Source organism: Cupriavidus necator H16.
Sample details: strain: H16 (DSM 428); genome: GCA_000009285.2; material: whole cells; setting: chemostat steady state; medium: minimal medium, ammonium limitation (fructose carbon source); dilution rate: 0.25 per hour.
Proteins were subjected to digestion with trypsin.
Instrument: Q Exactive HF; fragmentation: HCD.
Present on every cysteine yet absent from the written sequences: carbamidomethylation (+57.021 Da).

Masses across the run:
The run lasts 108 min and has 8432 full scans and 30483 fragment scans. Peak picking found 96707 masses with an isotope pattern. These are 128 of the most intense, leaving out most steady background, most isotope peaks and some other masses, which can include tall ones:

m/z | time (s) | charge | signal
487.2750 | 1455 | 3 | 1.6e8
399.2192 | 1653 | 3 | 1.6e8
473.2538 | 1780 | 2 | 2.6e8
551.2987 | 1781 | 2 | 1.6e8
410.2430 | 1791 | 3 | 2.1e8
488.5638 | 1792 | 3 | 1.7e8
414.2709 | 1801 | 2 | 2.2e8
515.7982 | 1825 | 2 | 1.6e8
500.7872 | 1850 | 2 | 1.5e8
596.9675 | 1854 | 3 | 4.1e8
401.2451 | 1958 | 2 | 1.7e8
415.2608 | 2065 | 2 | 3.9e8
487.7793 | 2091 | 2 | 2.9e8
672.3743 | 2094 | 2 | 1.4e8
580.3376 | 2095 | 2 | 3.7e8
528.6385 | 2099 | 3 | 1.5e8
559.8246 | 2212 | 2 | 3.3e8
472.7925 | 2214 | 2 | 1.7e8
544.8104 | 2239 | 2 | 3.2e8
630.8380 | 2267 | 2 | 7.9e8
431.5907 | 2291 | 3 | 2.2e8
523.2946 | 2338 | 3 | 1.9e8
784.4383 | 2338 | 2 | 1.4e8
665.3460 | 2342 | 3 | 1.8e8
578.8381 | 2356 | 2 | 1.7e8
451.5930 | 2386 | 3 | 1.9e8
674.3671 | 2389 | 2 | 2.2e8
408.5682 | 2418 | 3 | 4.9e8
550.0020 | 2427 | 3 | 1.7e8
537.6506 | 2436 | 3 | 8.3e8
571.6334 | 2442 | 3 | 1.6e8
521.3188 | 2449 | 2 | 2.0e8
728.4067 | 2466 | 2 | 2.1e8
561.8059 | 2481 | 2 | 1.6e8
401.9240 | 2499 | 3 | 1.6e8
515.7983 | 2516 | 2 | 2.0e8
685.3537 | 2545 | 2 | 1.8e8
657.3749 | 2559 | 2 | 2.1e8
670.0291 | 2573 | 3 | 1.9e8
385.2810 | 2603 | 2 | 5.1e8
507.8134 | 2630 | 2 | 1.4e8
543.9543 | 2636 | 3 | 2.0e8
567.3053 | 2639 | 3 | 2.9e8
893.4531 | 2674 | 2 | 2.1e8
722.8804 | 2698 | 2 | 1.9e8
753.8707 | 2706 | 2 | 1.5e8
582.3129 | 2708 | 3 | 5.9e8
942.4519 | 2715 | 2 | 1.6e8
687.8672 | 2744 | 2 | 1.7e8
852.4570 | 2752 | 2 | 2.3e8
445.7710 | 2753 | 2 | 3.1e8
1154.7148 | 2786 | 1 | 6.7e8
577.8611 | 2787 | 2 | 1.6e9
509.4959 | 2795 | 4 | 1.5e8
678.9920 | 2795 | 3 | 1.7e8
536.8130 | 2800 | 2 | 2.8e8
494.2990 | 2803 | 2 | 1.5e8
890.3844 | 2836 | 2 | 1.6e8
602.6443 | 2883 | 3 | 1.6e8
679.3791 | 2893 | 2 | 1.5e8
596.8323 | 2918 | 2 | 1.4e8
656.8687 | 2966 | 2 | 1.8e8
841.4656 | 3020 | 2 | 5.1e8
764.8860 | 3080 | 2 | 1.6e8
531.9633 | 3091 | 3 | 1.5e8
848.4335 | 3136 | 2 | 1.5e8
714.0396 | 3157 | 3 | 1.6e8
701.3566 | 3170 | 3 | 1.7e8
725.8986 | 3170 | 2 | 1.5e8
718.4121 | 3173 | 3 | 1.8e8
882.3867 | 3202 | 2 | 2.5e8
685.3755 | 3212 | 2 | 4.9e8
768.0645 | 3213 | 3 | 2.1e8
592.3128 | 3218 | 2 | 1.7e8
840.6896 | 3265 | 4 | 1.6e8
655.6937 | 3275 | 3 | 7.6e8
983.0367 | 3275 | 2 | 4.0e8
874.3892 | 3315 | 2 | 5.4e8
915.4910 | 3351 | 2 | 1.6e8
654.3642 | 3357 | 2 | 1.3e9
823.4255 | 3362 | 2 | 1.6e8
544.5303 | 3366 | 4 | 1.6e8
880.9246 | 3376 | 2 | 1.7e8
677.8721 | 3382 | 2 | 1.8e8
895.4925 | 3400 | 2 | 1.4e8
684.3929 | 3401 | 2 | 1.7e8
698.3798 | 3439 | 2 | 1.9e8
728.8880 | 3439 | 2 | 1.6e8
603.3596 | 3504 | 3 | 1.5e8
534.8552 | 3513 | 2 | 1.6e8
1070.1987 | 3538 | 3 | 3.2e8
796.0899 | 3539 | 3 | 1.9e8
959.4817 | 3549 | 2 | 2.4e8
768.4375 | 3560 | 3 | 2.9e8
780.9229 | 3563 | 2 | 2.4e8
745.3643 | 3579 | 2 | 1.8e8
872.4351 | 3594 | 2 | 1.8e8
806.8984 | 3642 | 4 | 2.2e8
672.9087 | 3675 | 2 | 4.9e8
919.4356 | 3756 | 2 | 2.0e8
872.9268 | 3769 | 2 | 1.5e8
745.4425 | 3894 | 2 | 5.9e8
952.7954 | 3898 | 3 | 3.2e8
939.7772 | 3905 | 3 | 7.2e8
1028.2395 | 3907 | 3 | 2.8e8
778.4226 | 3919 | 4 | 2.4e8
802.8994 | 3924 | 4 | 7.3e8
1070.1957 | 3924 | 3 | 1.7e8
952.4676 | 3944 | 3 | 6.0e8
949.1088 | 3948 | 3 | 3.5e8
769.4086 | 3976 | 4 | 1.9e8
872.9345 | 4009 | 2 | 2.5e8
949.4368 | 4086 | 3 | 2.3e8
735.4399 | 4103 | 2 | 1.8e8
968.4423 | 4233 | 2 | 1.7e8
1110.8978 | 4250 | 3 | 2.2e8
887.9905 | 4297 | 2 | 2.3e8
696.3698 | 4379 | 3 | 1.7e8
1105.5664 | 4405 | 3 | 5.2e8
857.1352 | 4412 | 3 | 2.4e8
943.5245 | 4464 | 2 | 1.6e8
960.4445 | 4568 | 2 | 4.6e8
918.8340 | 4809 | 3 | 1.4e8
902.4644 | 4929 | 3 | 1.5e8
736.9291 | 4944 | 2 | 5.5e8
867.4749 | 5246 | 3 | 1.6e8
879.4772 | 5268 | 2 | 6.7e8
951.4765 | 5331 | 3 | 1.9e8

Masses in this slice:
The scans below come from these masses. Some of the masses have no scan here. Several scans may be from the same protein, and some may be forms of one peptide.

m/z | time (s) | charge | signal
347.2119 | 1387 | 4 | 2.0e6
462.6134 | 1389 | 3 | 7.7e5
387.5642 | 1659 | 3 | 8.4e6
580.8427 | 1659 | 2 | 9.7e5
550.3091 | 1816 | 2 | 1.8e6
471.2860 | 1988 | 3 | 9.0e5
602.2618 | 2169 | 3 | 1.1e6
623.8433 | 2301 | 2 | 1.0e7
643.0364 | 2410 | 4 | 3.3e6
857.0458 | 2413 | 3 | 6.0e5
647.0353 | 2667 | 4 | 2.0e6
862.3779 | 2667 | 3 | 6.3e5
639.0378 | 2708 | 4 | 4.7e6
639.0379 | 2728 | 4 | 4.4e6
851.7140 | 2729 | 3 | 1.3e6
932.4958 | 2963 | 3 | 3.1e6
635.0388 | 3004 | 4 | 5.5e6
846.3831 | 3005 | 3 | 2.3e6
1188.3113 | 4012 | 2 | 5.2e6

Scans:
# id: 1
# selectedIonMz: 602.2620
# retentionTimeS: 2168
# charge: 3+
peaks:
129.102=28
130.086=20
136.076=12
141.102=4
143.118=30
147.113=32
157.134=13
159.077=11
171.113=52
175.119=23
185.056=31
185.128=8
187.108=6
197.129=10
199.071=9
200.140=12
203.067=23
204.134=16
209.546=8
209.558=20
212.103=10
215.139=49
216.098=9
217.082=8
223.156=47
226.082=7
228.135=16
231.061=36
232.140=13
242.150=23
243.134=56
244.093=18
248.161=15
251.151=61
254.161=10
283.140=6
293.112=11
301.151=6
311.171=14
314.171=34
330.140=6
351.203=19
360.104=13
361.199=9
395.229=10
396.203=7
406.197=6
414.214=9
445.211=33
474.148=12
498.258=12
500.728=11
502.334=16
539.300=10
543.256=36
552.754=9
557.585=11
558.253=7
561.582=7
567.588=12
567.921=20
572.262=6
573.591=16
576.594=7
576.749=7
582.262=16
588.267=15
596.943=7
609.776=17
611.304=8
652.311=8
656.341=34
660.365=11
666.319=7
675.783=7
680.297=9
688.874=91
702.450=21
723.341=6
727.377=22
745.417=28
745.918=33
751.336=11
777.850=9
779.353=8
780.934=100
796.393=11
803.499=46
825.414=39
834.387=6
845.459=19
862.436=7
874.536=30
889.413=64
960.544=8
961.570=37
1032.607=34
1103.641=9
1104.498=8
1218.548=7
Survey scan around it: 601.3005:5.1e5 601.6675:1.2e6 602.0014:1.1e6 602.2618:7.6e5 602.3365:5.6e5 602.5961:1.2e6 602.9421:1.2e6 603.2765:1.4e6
Possible peptides:
* DDENINSQPFM[Oxidation]HWR: 99%
Protein: Ribulose bisphosphate carboxylase large chain, chromosomal (cbbL1, Q0K1E0) (or a close relative)
Annotation: 889.41 y6, 825.41 y6-CH4SO, 231.06 b2, 445.21 y6 2+, 203.07 a2, 175.12 y1, 609.78 y9 2+, 360.10 b3, 498.26 y3, 474.15 b4, 500.73 y7-NH3 2+, 361.20 y2, 552.75 y8 2+, 779.35 y12-NH3 2+, 1104.50 y8, 1218.55 y9, 666.32 y10 2+, 723.34 y11 2+

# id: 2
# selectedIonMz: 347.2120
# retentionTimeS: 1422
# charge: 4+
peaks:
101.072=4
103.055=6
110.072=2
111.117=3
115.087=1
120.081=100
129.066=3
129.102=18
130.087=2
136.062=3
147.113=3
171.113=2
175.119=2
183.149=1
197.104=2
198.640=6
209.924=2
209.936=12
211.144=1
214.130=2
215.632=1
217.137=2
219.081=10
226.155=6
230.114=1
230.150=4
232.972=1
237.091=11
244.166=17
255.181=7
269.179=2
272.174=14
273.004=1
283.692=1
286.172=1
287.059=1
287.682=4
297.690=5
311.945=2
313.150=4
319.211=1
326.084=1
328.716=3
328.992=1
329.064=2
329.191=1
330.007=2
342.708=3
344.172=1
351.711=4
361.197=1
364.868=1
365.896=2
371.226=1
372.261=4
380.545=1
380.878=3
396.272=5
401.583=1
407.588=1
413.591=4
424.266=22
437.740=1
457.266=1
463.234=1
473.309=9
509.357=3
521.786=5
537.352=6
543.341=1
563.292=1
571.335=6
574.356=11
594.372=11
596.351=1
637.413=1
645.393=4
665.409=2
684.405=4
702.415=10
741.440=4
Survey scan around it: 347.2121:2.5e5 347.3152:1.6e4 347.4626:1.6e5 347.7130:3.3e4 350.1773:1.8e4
Possible peptides:
* FGRPLLGATTKPK: 99%
Protein: Ribulose bisphosphate carboxylase large chain, chromosomal (cbbL1, Q0K1E0) (or a close relative)
Annotation: 120.08 F immonium, 424.27 internal-GRPL, 129.10 y1-H2O, 244.17 y2, 574.36 y5, 702.42 y7, 473.31 y4, 226.16 y2-H2O, 571.34 b5, 287.68 y5 2+, 101.07 internal-GA-CO, 230.15 internal-TK, 372.26 y3, 351.71 y7 2+, 645.39 y6, 741.44 b7, 684.41 y7-H2O, 413.59 y12 3+, 147.11 y1, 129.07 internal-GA, 130.09 y1-NH3, 171.11 internal-LG, 214.13 internal-GR, 543.34 a5, 211.14 internal-PL, 361.20 b3, 371.23 b7 2+, 183.15 internal-PL-CO, 457.27 b9 2+, 230.11 internal-GAT, 286.17 b5 2+, 344.17 b3-NH3

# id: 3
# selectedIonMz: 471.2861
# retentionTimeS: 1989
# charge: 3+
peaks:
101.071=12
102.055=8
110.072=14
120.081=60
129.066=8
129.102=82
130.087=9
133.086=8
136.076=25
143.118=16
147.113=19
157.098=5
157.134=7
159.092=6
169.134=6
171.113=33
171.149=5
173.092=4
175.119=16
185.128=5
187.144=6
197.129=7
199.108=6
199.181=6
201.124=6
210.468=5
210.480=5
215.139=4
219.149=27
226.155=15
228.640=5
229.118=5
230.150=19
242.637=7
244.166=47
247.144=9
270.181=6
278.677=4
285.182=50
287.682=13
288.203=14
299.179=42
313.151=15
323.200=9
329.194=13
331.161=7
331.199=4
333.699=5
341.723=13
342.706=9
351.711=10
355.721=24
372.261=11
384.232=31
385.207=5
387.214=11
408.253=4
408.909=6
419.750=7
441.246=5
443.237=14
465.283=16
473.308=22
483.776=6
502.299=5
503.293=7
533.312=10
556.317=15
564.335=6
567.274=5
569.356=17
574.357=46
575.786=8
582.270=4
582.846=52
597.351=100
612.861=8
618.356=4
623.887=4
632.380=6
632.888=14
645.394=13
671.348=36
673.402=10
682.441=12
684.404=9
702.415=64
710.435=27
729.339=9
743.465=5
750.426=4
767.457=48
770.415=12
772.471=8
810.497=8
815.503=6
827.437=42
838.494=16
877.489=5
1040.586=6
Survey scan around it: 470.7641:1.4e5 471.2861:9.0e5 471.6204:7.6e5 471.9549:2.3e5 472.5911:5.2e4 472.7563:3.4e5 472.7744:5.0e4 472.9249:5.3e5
Possible peptides: no confident match

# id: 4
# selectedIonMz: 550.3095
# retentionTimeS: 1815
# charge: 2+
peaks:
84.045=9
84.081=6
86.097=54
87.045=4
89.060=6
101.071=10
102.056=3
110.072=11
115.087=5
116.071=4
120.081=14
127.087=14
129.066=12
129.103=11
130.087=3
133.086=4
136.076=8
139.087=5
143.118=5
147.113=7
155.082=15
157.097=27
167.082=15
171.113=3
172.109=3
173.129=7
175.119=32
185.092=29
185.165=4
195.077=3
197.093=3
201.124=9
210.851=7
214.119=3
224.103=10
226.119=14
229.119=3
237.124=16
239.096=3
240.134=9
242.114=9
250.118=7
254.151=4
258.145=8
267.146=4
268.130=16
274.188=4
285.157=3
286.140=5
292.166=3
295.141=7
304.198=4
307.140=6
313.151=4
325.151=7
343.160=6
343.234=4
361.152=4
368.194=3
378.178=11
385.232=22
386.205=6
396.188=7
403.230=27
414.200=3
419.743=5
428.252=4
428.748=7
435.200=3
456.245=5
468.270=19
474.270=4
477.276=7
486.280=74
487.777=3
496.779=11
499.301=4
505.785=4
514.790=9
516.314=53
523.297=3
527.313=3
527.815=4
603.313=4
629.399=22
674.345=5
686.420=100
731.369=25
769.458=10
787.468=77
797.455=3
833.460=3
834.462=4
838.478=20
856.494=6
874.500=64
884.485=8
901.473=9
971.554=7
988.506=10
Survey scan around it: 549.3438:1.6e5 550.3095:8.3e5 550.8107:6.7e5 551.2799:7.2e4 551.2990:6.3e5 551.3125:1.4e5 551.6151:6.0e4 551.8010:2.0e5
Possible peptides:
* AGPSTGIIVER: 99%
Protein: Ribulose bisphosphate carboxylase large chain, chromosomal (cbbL1, Q0K1E0) (or a close relative)
Annotation: 686.42 y6, 787.47 y7, 486.28 y9 2+, 874.50 y8, 86.10 L/I immonium, 516.31 y4, 175.12 y1, 185.09 internal-PS, 157.10 internal-PS-CO, 403.23 y3, 385.23 y7-H2O 2+, 629.40 y5, 268.13 internal-PST-H2O, 155.08 internal-GP, 167.08 internal-PS-H2O, 127.09 internal-GP-CO, 226.12 b3, 129.07 b2, 224.10 internal-GPS-H2O, 101.07 a2, 769.46 y7-H2O, 514.79 y10 2+, 242.11 internal-GPS, 84.05 E-H2O immonium, 201.12 internal-VE-CO, 477.28 y9-H2O 2+, 295.14 b4-H2O, 971.55 y9, 396.19 b5-H2O, 428.75 y8-H2O 2+, 343.16 internal-GPST, 856.49 y8-H2O, 386.21 y3-NH3, 286.14 internal-PST, 456.25 internal-PSTGI, 143.12 internal-GI-CO, 505.79 y10-H2O 2+, 313.15 b4, 285.16 a4, 414.20 b5, 102.06 E immonium, 229.12 internal-VE, 171.11 internal-GI

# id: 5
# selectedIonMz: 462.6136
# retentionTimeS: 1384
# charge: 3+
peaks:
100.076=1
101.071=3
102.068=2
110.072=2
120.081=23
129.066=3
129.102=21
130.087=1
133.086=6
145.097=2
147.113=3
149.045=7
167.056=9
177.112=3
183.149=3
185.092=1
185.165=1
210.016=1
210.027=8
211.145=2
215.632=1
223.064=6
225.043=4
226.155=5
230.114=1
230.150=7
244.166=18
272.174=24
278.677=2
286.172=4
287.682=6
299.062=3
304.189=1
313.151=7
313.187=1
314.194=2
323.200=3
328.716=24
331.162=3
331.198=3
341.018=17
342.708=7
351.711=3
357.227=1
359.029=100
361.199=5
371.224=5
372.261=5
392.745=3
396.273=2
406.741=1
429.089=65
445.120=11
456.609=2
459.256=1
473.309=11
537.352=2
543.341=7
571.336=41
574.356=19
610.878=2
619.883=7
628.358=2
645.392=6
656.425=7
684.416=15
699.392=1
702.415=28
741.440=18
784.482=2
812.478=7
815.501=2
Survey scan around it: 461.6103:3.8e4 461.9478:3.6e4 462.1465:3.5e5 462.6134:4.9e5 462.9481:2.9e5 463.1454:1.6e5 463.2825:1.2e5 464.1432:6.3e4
The same neutral mass as scan 2, at another charge. The peaks in common include scan 2's y2, y3, y4, y5, y5 2+, y6, y7 and y7 2+.
Possible peptides:
* FGRPLLGATTKPK: 99%
Protein: Ribulose bisphosphate carboxylase large chain, chromosomal (cbbL1, Q0K1E0) (or a close relative)
Annotation: 571.34 b5, 702.42 y7, 120.08 F immonium, 129.10 y1-H2O, 574.36 y5, 244.17 y2, 741.44 b7, 684.42 b6, 473.31 y4, 543.34 a5, 619.88 y12 2+, 812.48 b8, 656.43 a6, 645.39 y6, 287.68 y5 2+, 372.26 y3, 361.20 b3, 371.22 b7 2+, 226.16 y2-H2O, 286.17 b5 2+, 147.11 y1, 323.20 y6 2+, 351.71 y7 2+, 331.20 internal-TTK, 331.16 internal-GATT, 456.61 prec-H2O 3+, 314.19 y6-H2O 2+, 610.88 y12-H2O 2+, 815.50 y8, 784.48 a8, 278.68 y5-H2O 2+, 130.09 y1-NH3, 406.74 b8 2+, 230.11 internal-GAT, 313.19 internal-TTK-H2O

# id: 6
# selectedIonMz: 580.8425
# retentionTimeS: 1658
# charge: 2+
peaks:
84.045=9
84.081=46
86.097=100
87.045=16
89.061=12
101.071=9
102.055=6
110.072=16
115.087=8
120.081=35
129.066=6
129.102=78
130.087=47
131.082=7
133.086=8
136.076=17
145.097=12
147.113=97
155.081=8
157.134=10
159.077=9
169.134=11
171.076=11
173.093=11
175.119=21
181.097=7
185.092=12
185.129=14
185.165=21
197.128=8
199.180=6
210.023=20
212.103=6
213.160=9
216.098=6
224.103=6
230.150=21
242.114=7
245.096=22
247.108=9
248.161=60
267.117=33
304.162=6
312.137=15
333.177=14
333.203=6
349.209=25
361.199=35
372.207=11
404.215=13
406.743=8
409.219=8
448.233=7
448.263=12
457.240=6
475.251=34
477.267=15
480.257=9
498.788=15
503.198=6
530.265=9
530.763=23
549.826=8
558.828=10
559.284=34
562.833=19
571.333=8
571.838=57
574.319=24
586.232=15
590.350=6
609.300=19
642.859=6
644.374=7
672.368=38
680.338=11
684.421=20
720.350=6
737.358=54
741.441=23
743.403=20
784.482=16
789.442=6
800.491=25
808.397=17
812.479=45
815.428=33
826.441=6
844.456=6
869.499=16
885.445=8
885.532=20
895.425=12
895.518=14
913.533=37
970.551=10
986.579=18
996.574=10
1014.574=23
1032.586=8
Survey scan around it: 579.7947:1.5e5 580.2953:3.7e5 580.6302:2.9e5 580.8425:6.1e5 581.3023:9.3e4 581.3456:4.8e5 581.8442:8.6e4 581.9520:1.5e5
Compared with scan 2, this peptide measures about 225.15 Da lighter. Recurring here: scan 2's b3, b5, b7 and y1. Shifted by that mass: scan 2's y4 to 248.16 (y2 here), y5 to 349.21 (y3 here), y7 to 477.27 (y5 here).
Possible peptides:
* FGRPLLGATTK: 99%
Protein: Ribulose bisphosphate carboxylase large chain, chromosomal (cbbL1, Q0K1E0) (or a close relative)
Annotation: 86.10 L/I immonium, 147.11 y1, 129.10 y1-H2O, 248.16 y2, 571.84 prec-H2O 2+, 130.09 y1-NH3, 84.08 K-NH3 immonium, 812.48 b8, 913.53 b9, 120.08 F immonium, 361.20 b3, 349.21 y3, 800.49 y8, 1014.57 b10, 741.44 b7, 230.15 y2-H2O, 885.53 a9, 684.42 b6, 986.58 a10, 784.48 a8, 477.27 y5, 498.79 b10-H2O 2+, 895.52 b9-H2O, 448.26 b9-H2O 2+, 406.74 b8 2+, 571.33 b5, 333.20 a3, 590.35 y6

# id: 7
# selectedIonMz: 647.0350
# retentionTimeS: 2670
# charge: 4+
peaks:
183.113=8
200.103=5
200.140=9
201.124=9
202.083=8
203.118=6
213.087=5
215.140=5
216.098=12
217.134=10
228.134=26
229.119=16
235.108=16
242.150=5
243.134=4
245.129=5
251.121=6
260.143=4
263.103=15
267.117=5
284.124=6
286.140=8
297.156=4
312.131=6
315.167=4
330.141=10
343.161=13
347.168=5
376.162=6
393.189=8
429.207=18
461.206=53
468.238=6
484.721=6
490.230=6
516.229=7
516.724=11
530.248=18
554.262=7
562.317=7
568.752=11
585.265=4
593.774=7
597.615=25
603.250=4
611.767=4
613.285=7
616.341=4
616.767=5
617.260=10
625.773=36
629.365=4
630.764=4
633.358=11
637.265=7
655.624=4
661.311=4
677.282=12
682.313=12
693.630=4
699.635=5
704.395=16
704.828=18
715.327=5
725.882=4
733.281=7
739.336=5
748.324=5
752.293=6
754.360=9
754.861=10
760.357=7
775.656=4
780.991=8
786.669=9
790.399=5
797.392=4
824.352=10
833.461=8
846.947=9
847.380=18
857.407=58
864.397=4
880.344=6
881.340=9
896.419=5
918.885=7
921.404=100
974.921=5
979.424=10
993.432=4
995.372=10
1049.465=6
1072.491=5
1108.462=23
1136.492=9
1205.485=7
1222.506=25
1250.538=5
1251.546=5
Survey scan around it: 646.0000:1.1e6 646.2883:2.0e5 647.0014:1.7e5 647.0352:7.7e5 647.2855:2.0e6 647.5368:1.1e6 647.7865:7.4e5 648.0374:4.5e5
Possible peptides:
* GGLDFMKDDENINSQPFM[Oxidation]HW[Dioxidation]R: 90%
Protein: Ribulose bisphosphate carboxylase large chain, chromosomal (cbbL1, Q0K1E0) (or a close relative)
Annotation: 921.40 y6, 857.41 y6-CH4SO, 461.21 y6 2+, 625.77 y9 2+, 228.13 b3, 1222.51 b11, 1108.46 b10, 530.25 y3, 429.21 y6-CH4SO 2+, 229.12 internal-LD, 235.11 internal-DF-CO, 263.10 internal-DF, 343.16 b4, 682.31 y10 2+, 216.10 internal-SQ, 677.28 y4, 516.72 y7-NH3 2+, 568.75 y8 2+, 824.35 y5, 217.13 internal-PF-CO, 617.26 y9-NH3 2+, 330.14 internal-NSQ, 979.42 b9, 200.14 a3, 786.67 y18 3+, 201.12 internal-LD-CO, 1136.49 y8, 202.08 internal-NS, 393.19 y2, 286.14 internal-GLD, 918.89 y14 2+, 1205.49 b11-NH3, 613.29 y4-CH4SO, 760.36 y5-CH4SO, 593.77 y9-CH4SO 2+, 1049.47 y7, 376.16 y2-NH3, 312.13 internal-NSQ-H2O, 490.23 b5, 616.77 y9-H2O 2+, 739.34 y11 2+, 1072.49 y8-CH4SO, 1251.55 y9 iso1, 1250.54 y9, 245.13 internal-PF, 748.32 y17 3+, 315.17 a4, 864.40 b8, 655.62 y15 3+, 260.14 internal-MK

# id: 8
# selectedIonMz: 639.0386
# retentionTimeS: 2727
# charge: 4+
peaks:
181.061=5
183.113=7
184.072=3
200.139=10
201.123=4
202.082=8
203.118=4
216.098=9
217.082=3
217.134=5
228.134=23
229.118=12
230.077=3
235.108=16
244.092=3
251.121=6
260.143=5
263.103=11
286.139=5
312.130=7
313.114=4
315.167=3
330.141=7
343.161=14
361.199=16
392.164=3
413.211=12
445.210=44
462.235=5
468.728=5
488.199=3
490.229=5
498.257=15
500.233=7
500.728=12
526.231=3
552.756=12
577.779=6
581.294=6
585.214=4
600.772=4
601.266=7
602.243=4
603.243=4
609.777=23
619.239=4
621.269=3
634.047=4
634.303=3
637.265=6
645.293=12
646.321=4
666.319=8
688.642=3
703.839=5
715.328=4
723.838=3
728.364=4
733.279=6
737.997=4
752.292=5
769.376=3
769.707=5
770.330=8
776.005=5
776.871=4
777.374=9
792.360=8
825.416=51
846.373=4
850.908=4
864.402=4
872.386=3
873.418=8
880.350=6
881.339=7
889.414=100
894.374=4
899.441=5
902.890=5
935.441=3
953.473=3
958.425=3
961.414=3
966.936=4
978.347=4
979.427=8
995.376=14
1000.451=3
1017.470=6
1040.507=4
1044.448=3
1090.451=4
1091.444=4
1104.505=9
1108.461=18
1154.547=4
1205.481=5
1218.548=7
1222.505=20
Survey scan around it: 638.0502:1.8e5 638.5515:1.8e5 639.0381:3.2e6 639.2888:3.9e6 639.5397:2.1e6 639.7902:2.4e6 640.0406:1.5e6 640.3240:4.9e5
Against scan 7, this peptide measures about 31.99 Da lighter. Shared peaks include scan 7's b3, b4, b5, b9, b10 and b11. Moved by the same mass: that scan's y2 to 361.20, y3 to 498.26, y4 to 645.29, y5 to 792.36, y6 to 889.41.
Possible peptides:
* GGLDFMKDDENINSQPFM[Oxidation]HWR: 99%
Protein: Ribulose bisphosphate carboxylase large chain, chromosomal (cbbL1, Q0K1E0) (or a close relative)
Annotation: 889.41 y6, 825.42 y6-CH4SO, 445.21 y6 2+, 609.78 y9 2+, 228.13 b3, 1222.51 b11, 1108.46 b10, 235.11 internal-DF-CO, 361.20 y2, 498.26 y3, 343.16 b4, 500.73 y7-NH3 2+, 229.12 internal-LD, 645.29 y4, 413.21 y6-CH4SO 2+, 552.76 y8 2+, 263.10 internal-DF, 200.14 a3, 216.10 internal-SQ, 1104.51 y8, 792.36 y5, 202.08 internal-NS, 666.32 y10 2+, 979.43 b9, 1218.55 y9, 330.14 internal-NSQ, 601.27 y9-NH3 2+, 312.13 internal-NSQ-H2O, 1017.47 y7, 577.78 y9-CH4SO 2+, 581.29 y4-CH4SO, 776.01 y18 3+, 1205.48 b11-NH3, 490.23 b5, 286.14 internal-GLD, 260.14 internal-MK, 902.89 y14 2+, 462.24 a5, 966.94 y15 2+, 1040.51 y8-CH4SO, 728.36 y5-CH4SO, 1091.44 b10-NH3, 1154.55 y9-CH4SO, 894.37 y14-NH3 2+, 603.24 b11-NH3 2+, 1090.45 b10-H2O, 201.12 internal-LD-CO, 600.77 y9-H2O 2+, 958.43 y15-NH3 2+, 961.41 b9-H2O, 315.17 a4, 688.64 y16 3+, 953.47 y7-CH4SO, 621.27 b6, 872.39 y6-NH3, 1000.45 y7-NH3, 244.09 internal-EN, 392.16 internal-PFM[Oxidation], 488.20 internal-KDDE, 184.07 internal-NS-H2O

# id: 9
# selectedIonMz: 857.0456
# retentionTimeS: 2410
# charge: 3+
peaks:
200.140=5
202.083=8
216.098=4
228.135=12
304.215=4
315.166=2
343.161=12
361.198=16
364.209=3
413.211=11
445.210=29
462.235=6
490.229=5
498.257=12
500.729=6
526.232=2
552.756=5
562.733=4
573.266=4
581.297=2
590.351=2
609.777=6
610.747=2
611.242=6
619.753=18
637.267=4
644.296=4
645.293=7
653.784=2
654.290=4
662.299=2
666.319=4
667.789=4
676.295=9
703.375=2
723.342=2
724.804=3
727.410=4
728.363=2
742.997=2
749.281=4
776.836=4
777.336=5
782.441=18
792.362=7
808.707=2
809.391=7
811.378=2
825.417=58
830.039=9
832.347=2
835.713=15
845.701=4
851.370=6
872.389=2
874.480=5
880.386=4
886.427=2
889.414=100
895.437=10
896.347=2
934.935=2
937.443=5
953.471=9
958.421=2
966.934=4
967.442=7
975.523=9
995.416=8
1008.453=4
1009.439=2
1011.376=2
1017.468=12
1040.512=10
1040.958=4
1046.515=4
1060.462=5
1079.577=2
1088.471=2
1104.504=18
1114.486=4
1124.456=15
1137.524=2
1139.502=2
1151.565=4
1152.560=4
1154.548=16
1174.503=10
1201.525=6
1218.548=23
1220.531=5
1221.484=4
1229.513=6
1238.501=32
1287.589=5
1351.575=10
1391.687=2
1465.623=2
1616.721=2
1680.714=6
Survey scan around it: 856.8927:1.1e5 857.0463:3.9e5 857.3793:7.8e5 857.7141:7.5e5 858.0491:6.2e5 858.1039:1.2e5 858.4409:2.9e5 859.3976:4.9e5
Relative to scan 8, the neutral mass is about 15.99 Da heavier. Recurring here: scan 8's y6 2+, y7, y8, y8 2+, y9, y9 2+, y10 2+ and y15 2+. Shifted by that mass: scan 8's b6 to 637.27, b9 to 995.42, b10 to 1124.46, b11 to 1238.50.
Possible peptides:
* GGLDFM[Oxidation]KDDENINSQPFM[Oxidation]HWR: 99%
Protein: Ribulose bisphosphate carboxylase large chain, chromosomal (cbbL1, Q0K1E0) (or a close relative)
Annotation: 889.41 y6, 825.42 y6-CH4SO, 1238.50 b11, 445.21 y6 2+, 1218.55 y9, 1104.50 y8, 619.75 b11 2+, 1154.55 y9-CH4SO, 361.20 y2, 1124.46 b10, 835.71 prec-CH4SO 3+, 498.26 y3, 343.16 b4, 228.14 b3, 1017.47 y7, 413.21 y6-CH4SO 2+, 1040.51 y8-CH4SO, 1351.58 b12, 1174.50 b11-CH4SO, 676.30 b12 2+, 953.47 y7-CH4SO, 202.08 internal-NS, 995.42 b9, 967.44 y15 2+ iso1, 645.29 y4, 792.36 y5, 851.37 prec-NH3 3+, 500.73 y7-NH3 2+, 609.78 y9 2+, 611.24 b11-NH3 2+, 1201.53 y9-NH3, 462.24 a5, 1680.71 b15, 552.76 y8 2+, 1287.59 b12-CH4SO, 1060.46 b10-CH4SO, 777.34 b14 2+ iso1, 490.23 b5, 200.14 a3, 776.84 b14 2+, 666.32 y10 2+, 573.27 b6-CH4SO, 880.39 b8, 637.27 b6, 667.79 b12-NH3 2+, 966.93 y15 2+, 216.10 internal-SQ, 562.73 b10 2+, 724.80 b13-NH3 2+, 581.30 y4-CH4SO, 728.36 y5-CH4SO, 1616.72 b15-CH4SO, 832.35 b15-NH3 2+, 610.75 b11-H2O 2+, 872.39 y6-NH3, 958.42 y15-NH3 2+, 934.94 y15-CH4SO 2+, 723.34 y11 2+, 1465.62 b13, 315.17 a4

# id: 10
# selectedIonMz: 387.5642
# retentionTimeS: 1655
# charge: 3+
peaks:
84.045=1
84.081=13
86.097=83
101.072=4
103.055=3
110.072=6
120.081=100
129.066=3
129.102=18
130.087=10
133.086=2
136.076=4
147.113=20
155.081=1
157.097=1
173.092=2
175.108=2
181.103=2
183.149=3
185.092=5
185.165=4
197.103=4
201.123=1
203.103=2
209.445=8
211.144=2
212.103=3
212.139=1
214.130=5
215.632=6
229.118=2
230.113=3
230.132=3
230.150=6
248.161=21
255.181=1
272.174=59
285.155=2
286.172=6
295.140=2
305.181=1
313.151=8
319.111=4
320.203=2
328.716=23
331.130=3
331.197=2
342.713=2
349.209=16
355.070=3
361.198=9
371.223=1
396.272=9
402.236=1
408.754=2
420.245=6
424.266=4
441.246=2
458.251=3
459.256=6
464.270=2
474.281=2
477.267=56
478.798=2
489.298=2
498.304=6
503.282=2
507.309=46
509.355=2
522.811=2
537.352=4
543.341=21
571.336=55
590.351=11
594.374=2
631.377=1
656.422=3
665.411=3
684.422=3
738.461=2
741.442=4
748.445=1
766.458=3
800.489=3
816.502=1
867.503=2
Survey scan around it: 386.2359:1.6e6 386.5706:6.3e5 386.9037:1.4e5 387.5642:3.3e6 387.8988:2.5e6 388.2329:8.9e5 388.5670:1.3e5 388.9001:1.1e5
Same neutral mass as scan 6, at another charge and at about the same time. Shared peaks include that scan's b6, b7, y1, y2, y3, y5, y6 and y8.
Possible peptides:
* FGRPLLGATTK: 99%
Protein: Ribulose bisphosphate carboxylase large chain, chromosomal (cbbL1, Q0K1E0) (or a close relative)
Annotation: 120.08 F immonium, 86.10 L/I immonium, 477.27 y5, 571.34 b5, 507.31 y10 2+, 248.16 y2, 543.34 a5, 147.11 y1, 129.10 y1-H2O, 349.21 y3, 84.08 K-NH3 immonium, 590.35 y6, 130.09 y1-NH3, 361.20 b3, 420.25 y4, 459.26 y5-H2O, 230.15 y2-H2O, 286.17 b5 2+, 498.30 y10-H2O 2+, 214.13 internal-GR, 185.09 internal-TT-H2O, 741.44 b7, 101.07 internal-GA-CO, 424.27 internal-GRPL, 800.49 y8, 212.10 internal-GAT-H2O, 183.15 internal-PL-CO, 684.42 b6, 129.07 internal-GA, 656.42 a6, 230.11 internal-GAT, 458.25 b4, 230.13 y5-H2O 2+, 331.20 y3-H2O, 478.80 y9 2+, 342.71 b6 2+, 173.09 internal-AT, 203.10 internal-TT, 181.10 b3 2+, 211.14 internal-PL, 175.11 y3 2+, 371.22 b7 2+, 402.24 y4-H2O, 155.08 internal-AT-H2O

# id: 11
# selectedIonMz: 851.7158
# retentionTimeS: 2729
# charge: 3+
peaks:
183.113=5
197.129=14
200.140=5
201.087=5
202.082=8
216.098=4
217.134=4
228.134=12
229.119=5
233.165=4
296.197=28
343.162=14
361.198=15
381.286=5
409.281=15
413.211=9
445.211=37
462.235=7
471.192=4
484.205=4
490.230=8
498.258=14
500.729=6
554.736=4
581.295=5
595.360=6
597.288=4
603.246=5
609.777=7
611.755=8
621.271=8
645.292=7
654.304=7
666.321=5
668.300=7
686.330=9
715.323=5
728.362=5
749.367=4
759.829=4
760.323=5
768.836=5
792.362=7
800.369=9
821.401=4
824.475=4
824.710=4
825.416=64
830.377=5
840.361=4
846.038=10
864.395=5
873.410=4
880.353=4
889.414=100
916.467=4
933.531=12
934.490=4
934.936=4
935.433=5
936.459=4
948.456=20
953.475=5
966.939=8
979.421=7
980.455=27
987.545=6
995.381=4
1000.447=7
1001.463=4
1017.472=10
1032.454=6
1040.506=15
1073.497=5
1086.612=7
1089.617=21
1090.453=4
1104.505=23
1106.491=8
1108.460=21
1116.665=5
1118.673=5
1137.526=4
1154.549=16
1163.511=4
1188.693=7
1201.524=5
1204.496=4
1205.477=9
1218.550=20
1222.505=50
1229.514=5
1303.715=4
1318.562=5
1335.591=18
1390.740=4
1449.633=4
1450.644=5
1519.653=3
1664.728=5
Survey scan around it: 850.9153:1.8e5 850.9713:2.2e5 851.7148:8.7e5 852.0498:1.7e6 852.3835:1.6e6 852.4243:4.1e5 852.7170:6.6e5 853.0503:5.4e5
The same neutral mass as scan 8, at another charge and at about the same time. Shared peaks include scan 8's y6, y6 2+, y7, y8, y9, y9 2+, y10 2+ and y15 2+.
Possible peptides:
* GGLDFMKDDENINSQPFM[Oxidation]HWR: 99%
Protein: Ribulose bisphosphate carboxylase large chain, chromosomal (cbbL1, Q0K1E0) (or a close relative)
Annotation: 889.41 y6, 825.42 y6-CH4SO, 1222.51 b11, 445.21 y6 2+, 1104.51 y8, 1108.46 b10, 1218.55 y9, 1335.59 b12, 1154.55 y9-CH4SO, 361.20 y2, 1040.51 y8-CH4SO, 343.16 b4, 498.26 y3, 228.13 b3, 1017.47 y7, 846.04 prec-NH3 3+, 413.21 y6-CH4SO 2+, 1205.48 b11-NH3, 490.23 b5, 611.76 b11 2+, 966.94 y15 2+, 202.08 internal-NS, 621.27 b6, 792.36 y5, 462.24 a5, 1000.45 y7-NH3, 645.29 y4, 979.42 b9, 609.78 y9 2+, 668.30 b12 2+, 500.73 y7-NH3 2+, 1032.45 y16 2+, 768.84 b14 2+, 953.48 y7-CH4SO, 760.32 b14-NH3 2+, 830.38 prec-CH4SO 3+, 229.12 internal-LD, 1201.52 y9-NH3, 864.40 b8, 935.43 y15-CH4SO 2+ iso1, 1318.56 b12-NH3, 1664.73 b15, 581.30 y4-CH4SO, 603.25 b11-NH3 2+, 200.14 a3, 666.32 y10 2+, 728.36 y5-CH4SO, 1450.64 b13 iso1, 216.10 internal-SQ, 759.83 b14-H2O 2+, 1449.63 b13, 1204.50 b11-H2O, 1090.45 b10-H2O, 749.37 b7, 554.74 b10 2+, 1163.51 y18 2+, 934.94 y15-CH4SO 2+
Probably co-isolated: EALSDVGVSGITVTEVK/2 at m/z 852.46, with 201.09 b2, 933.53 y9, 1089.62 y11, 1303.72 y13, 1390.74 y14

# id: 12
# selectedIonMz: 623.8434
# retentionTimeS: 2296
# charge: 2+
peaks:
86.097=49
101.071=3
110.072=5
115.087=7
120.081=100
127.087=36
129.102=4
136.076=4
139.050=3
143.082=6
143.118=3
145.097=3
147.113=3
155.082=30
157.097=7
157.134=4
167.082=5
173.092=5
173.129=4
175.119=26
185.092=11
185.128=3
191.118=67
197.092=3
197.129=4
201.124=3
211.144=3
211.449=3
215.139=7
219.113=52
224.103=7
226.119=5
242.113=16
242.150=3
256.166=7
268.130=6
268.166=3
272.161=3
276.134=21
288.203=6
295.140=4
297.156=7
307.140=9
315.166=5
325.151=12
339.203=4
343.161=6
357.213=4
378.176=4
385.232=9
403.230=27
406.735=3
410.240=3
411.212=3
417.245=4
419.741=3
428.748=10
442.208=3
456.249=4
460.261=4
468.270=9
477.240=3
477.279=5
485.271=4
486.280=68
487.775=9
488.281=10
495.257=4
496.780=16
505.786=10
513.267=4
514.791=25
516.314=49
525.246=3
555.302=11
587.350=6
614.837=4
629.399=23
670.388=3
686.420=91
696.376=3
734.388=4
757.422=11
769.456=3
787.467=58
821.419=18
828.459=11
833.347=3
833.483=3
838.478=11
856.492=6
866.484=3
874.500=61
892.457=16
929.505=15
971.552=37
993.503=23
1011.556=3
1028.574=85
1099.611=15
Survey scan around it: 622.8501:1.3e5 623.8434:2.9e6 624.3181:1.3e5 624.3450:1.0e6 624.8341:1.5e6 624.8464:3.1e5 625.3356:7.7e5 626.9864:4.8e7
Against scan 4, this peptide measures about 147.07 Da heavier. The peaks in common include that scan's y4, y5, y6, y7, y8, y9, y9 2+ and y10 2+. Moved by the same mass: that scan's b2 to 276.13 (b3 here).
Possible peptides:
* FAGPSTGIIVER: 99%
Protein: Ribulose bisphosphate carboxylase large chain, chromosomal (cbbL1, Q0K1E0) (or a close relative)
Annotation: 120.08 F immonium, 686.42 y6, 1028.57 y10, 486.28 y9 2+, 191.12 a2, 874.50 y8, 787.47 y7, 219.11 b2, 516.31 y4, 86.10 L/I immonium, 971.55 y9, 127.09 internal-GP-CO, 155.08 internal-GP, 403.23 y3, 175.12 y1, 514.79 y10 2+, 629.40 y5, 276.13 b3, 242.11 internal-GPS, 1099.61 y11, 185.09 internal-PS, 428.75 y8-H2O 2+, 505.79 y10-H2O 2+, 385.23 y7-H2O 2+, 224.10 internal-GPS-H2O, 157.10 internal-PS-CO, 343.16 internal-GPST, 856.49 y8-H2O, 167.08 internal-PS-H2O, 477.28 y9-H2O 2+, 226.12 internal-AGP, 614.84 prec-H2O 2+, 456.25 internal-PSTGI, 442.21 b5-H2O, 272.16 internal-TGI, 769.46 y7-H2O, 1011.56 y10-NH3

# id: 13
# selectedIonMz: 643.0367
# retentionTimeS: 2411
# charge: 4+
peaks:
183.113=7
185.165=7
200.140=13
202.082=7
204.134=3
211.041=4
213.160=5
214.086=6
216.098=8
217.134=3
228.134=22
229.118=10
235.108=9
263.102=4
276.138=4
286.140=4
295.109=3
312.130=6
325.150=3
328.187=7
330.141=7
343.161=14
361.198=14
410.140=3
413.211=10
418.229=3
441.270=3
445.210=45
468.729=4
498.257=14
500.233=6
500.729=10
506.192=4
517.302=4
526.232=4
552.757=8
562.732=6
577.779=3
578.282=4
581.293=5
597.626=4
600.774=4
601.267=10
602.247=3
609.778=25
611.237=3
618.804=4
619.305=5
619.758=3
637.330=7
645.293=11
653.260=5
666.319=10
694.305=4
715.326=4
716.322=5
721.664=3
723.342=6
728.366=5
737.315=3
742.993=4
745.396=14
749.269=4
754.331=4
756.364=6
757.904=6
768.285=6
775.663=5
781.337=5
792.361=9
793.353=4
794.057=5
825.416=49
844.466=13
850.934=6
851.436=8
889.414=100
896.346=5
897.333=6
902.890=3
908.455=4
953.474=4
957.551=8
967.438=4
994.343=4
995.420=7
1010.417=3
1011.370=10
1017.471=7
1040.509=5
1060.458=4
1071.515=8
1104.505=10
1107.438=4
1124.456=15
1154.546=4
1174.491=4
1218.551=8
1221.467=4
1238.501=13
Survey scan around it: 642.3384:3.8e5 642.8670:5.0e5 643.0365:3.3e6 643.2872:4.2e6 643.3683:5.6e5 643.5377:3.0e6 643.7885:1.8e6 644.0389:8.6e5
Same neutral mass as scan 9, at another charge and at about the same time. Recurring here: scan 9's y6 2+, y7, y8, y8 2+, y9, y9 2+, y10 2+ and y11 2+.
Possible peptides:
* GGLDFM[Oxidation]KDDENINSQPFM[Oxidation]HWR: 99%
Protein: Ribulose bisphosphate carboxylase large chain, chromosomal (cbbL1, Q0K1E0) (or a close relative)
Annotation: 889.41 y6, 825.42 y6-CH4SO, 445.21 y6 2+, 609.78 y9 2+, 228.13 b3, 1124.46 b10, 361.20 y2, 343.16 b4, 498.26 y3, 200.14 a3, 1238.50 b11, 645.29 y4, 1104.51 y8, 413.21 y6-CH4SO 2+, 500.73 y7-NH3 2+, 601.27 y9-NH3 2+, 666.32 y10 2+, 229.12 internal-LD, 235.11 internal-DF-CO, 792.36 y5, 552.76 y8 2+, 216.10 internal-SQ, 1218.55 y9, 1017.47 y7, 995.42 b9, 202.08 internal-NS, 330.14 internal-NSQ, 312.13 internal-NSQ-H2O, 562.73 b10 2+, 723.34 y11 2+, 581.29 y4-CH4SO, 1040.51 y8-CH4SO, 781.34 y18 3+, 728.37 y5-CH4SO, 578.28 y9-CH4SO 2+ iso1, 742.99 y17 3+, 1060.46 b10-CH4SO, 263.10 internal-DF, 1107.44 b10-NH3, 276.14 internal-M[Oxidation]K, 953.47 y7-CH4SO, 286.14 internal-GLD, 1154.55 y9-CH4SO, 1221.47 b11-NH3, 506.19 internal-M[Oxidation]KDD, 600.77 y9-H2O 2+, 410.14 internal-DFM[Oxidation], 619.76 b11 2+, 577.78 y9-CH4SO 2+, 611.24 b11-NH3 2+, 902.89 y14 2+, 325.15 b4-H2O, 295.11 internal-FM[Oxidation]

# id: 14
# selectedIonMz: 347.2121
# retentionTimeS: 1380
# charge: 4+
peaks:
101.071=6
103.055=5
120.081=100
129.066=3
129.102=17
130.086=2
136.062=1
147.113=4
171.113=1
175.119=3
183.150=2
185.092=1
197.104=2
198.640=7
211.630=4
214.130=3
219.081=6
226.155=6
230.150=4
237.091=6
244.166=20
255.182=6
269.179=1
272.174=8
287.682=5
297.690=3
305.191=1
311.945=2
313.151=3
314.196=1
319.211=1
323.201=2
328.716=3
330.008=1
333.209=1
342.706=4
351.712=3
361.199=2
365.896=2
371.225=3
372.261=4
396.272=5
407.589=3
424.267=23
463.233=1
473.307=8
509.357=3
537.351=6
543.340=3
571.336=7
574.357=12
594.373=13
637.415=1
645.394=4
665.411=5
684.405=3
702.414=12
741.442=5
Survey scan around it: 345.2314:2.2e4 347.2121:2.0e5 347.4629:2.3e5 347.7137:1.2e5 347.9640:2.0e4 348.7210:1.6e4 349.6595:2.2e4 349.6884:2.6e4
Same neutral mass as scan 5, at another charge and at about the same time. Recurring here: scan 5's y3, y4, y5, y5 2+, y6, y6 2+, y7 and y7 2+.
Possible peptides:
* FGRPLLGATTKPK: 99%
Protein: Ribulose bisphosphate carboxylase large chain, chromosomal (cbbL1, Q0K1E0) (or a close relative)
Annotation: 120.08 F immonium, 424.27 internal-GRPL, 244.17 y2, 129.10 y1-H2O, 702.41 y7, 574.36 y5, 473.31 y4, 571.34 b5, 101.07 internal-GA-CO, 226.16 y2-H2O, 287.68 y5 2+, 741.44 b7, 342.71 prec-H2O 4+, 372.26 y3, 230.15 internal-TK, 645.39 y6, 147.11 y1, 684.41 y7-H2O, 543.34 a5, 129.07 internal-GA, 214.13 internal-GR, 351.71 y7 2+, 371.23 b7 2+, 361.20 b3, 323.20 y6 2+, 130.09 y1-NH3, 171.11 internal-LG, 314.20 y6-H2O 2+

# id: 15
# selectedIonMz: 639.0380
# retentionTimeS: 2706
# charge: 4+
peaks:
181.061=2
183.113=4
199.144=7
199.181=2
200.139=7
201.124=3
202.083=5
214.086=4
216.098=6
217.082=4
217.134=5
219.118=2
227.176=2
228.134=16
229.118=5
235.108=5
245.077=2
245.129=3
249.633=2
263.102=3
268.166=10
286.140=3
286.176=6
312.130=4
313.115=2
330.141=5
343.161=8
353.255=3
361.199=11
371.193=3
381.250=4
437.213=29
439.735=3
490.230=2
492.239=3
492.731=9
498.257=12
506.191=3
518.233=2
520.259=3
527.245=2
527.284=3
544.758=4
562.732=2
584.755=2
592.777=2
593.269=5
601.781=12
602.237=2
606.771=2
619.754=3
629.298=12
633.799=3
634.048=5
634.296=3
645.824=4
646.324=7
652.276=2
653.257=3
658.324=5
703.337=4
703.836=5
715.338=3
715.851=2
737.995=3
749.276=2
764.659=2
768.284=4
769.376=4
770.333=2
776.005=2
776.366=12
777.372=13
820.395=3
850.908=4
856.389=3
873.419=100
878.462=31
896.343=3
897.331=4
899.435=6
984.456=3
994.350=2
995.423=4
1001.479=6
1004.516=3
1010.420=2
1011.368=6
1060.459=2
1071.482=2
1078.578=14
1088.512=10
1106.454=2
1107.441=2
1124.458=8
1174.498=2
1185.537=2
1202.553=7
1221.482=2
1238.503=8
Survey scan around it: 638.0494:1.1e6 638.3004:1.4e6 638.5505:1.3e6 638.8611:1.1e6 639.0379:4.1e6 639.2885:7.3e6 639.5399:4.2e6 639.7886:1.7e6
The same precursor as scan 8 and at about the same time. A modification may sit on another residue here, which would move the fragments between the two sites. The peaks in common include scan 8's b3, b4, b5, y2, y3 and y18 3+.
Possible peptides:
* GGLDFM[Oxidation]KDDENINSQPFMHWR: 99%
Protein: Ribulose bisphosphate carboxylase large chain, chromosomal (cbbL1, Q0K1E0) (or a close relative)
Annotation: 873.42 y6, 437.21 y6 2+, 228.13 b3, 629.30 y4, 498.26 y3, 601.78 y9 2+, 776.37 y5, 361.20 y2, 1088.51 y8, 492.73 y7-NH3 2+, 343.16 b4, 1124.46 b10, 1238.50 b11, 1202.55 y9, 200.14 a3, 1001.48 y7, 216.10 internal-SQ, 593.27 y9-NH3 2+, 229.12 internal-LD, 202.08 internal-NS, 217.13 internal-PF-CO, 330.14 internal-NSQ, 235.11 internal-DF-CO, 658.32 y10 2+, 544.76 y8 2+, 217.08 internal-DE-CO, 312.13 internal-NSQ-H2O, 995.42 b9, 286.14 internal-GLD, 506.19 internal-M[Oxidation]KDD, 245.13 internal-PF, 856.39 y6-NH3, 263.10 internal-DF, 715.34 y11 2+, 619.75 b11 2+, 984.46 y7-NH3, 201.12 internal-LD-CO, 1060.46 b10-CH4SO, 1106.45 b10-H2O, 245.08 internal-DE, 1174.50 b11-CH4SO, 249.63 y3 2+, 592.78 y9-H2O 2+, 1185.54 y9-NH3, 776.01 y18 3+, 562.73 b10 2+, 1221.48 b11-NH3, 490.23 b5, 1071.48 y8-NH3

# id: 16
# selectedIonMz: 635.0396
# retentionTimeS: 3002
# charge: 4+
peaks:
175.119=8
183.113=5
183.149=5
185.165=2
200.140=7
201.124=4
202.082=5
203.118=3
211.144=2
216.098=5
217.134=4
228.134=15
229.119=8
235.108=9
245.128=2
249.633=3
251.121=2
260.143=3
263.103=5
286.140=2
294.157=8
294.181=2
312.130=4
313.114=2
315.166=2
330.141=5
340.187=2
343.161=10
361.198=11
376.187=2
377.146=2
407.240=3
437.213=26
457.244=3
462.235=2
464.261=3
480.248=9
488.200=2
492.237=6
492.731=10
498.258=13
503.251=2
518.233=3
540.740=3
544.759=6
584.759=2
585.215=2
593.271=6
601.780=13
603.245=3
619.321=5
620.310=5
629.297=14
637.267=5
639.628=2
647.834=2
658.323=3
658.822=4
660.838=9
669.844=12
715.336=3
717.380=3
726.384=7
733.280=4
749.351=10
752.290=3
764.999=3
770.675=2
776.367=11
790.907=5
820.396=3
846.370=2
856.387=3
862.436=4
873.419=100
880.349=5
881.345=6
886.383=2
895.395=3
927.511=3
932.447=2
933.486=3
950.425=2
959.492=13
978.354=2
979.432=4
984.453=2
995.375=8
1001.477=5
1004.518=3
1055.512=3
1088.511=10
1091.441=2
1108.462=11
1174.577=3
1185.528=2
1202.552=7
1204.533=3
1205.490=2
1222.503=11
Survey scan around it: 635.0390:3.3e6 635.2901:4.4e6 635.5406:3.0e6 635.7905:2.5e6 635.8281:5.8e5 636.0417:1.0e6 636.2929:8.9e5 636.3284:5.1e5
Relative to scan 15, this peptide measures about 15.99 Da lighter. Shared peaks include that scan's y6, y6 2+, y7, y8, y8 2+, y9, y9 2+ and y10 2+. Moved by the same mass, divided by the ion's charge: scan 15's b10 to 1108.46, b11 to 1222.50, y18 3+ to 770.68.
Possible peptides:
* GGLDFMKDDENINSQPFMHWR: 99%
Protein: Ribulose bisphosphate carboxylase large chain, chromosomal (cbbL1, Q0K1E0) (or a close relative)
Annotation: 873.42 y6, 437.21 y6 2+, 228.13 b3, 629.30 y4, 601.78 y9 2+, 498.26 y3, 361.20 y2, 776.37 y5, 1222.50 b11, 1108.46 b10, 343.16 b4, 492.73 y7-NH3 2+, 1088.51 y8, 235.11 internal-DF-CO, 480.25 y3-H2O, 229.12 internal-LD, 175.12 y1, 1202.55 y9, 200.14 a3, 593.27 y9-NH3 2+, 544.76 y8 2+, 1001.48 y7, 202.08 internal-NS, 263.10 internal-DF, 216.10 internal-SQ, 330.14 internal-NSQ, 201.12 internal-LD-CO, 217.13 internal-PF-CO, 312.13 internal-NSQ-H2O, 658.82 y10 2+ iso1, 658.32 y10 2+, 856.39 y6-NH3, 260.14 internal-MK, 249.63 y3 2+, 603.25 b11-NH3 2+, 488.20 internal-KDDE, 286.14 internal-GLD, 950.43 y15-NH3 2+, 770.68 y18 3+, 1185.53 y9-NH3, 984.45 y7-NH3, 639.63 y15 3+, 376.19 internal-LDF, 1091.44 b10-NH3, 886.38 y14-NH3 2+, 245.13 internal-PF, 315.17 a4
Probably co-isolated: VGHIGLYRDPETLEPIEYYFK/4 at m/z 635.58, with 294.16 b3, 294.18 y2, 407.24 b4, 457.24 y3, 464.26 b5, 620.31 y4, 749.35 y5, 862.44 y6, 959.49 y7

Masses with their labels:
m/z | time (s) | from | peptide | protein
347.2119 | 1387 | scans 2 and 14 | FGRPLLGATTKPK | cbbL1 (or a close relative)
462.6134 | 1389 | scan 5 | FGRPLLGATTKPK | cbbL1 (or a close relative)
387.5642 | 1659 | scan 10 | FGRPLLGATTK | cbbL1 (or a close relative)
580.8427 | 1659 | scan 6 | FGRPLLGATTK | cbbL1 (or a close relative)
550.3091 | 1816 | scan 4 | AGPSTGIIVER | cbbL1 (or a close relative)
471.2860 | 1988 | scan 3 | not assigned | -
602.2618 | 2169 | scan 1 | DDENINSQPFM[Oxidation]HWR | cbbL1 (or a close relative)
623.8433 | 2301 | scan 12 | FAGPSTGIIVER | cbbL1 (or a close relative)
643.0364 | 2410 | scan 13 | GGLDFM[Oxidation]KDDENINSQPFM[Oxidation]HWR | cbbL1 (or a close relative)
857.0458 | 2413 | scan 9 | GGLDFM[Oxidation]KDDENINSQPFM[Oxidation]HWR | cbbL1 (or a close relative)
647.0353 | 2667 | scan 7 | GGLDFMKDDENINSQPFM[Oxidation]HW[Dioxidation]R | cbbL1 (or a close relative)
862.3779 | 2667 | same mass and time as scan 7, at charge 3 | GGLDFMKDDENINSQPFM[Oxidation]HW[Dioxidation]R | cbbL1 (or a close relative)
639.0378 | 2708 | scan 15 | GGLDFM[Oxidation]KDDENINSQPFMHWR | cbbL1 (or a close relative)
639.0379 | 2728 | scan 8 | GGLDFMKDDENINSQPFM[Oxidation]HWR | cbbL1 (or a close relative)
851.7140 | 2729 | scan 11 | GGLDFMKDDENINSQPFM[Oxidation]HWR | cbbL1 (or a close relative)
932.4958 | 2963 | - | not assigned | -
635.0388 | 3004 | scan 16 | GGLDFMKDDENINSQPFMHWR | cbbL1 (or a close relative)
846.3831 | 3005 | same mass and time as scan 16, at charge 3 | GGLDFMKDDENINSQPFMHWR | cbbL1 (or a close relative)
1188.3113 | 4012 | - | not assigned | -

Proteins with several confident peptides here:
- Scans 1, 2, 4, 5, 6, 7, 8, 9, 10, 11, 12, 13, 14, 15 and 16: 6 peptides of Ribulose bisphosphate carboxylase large chain, chromosomal (cbbL1, Q0K1E0). These scans cover residues 151-162, 168-180 and 198-218 of its 486 residues. Each could also come from a close relative.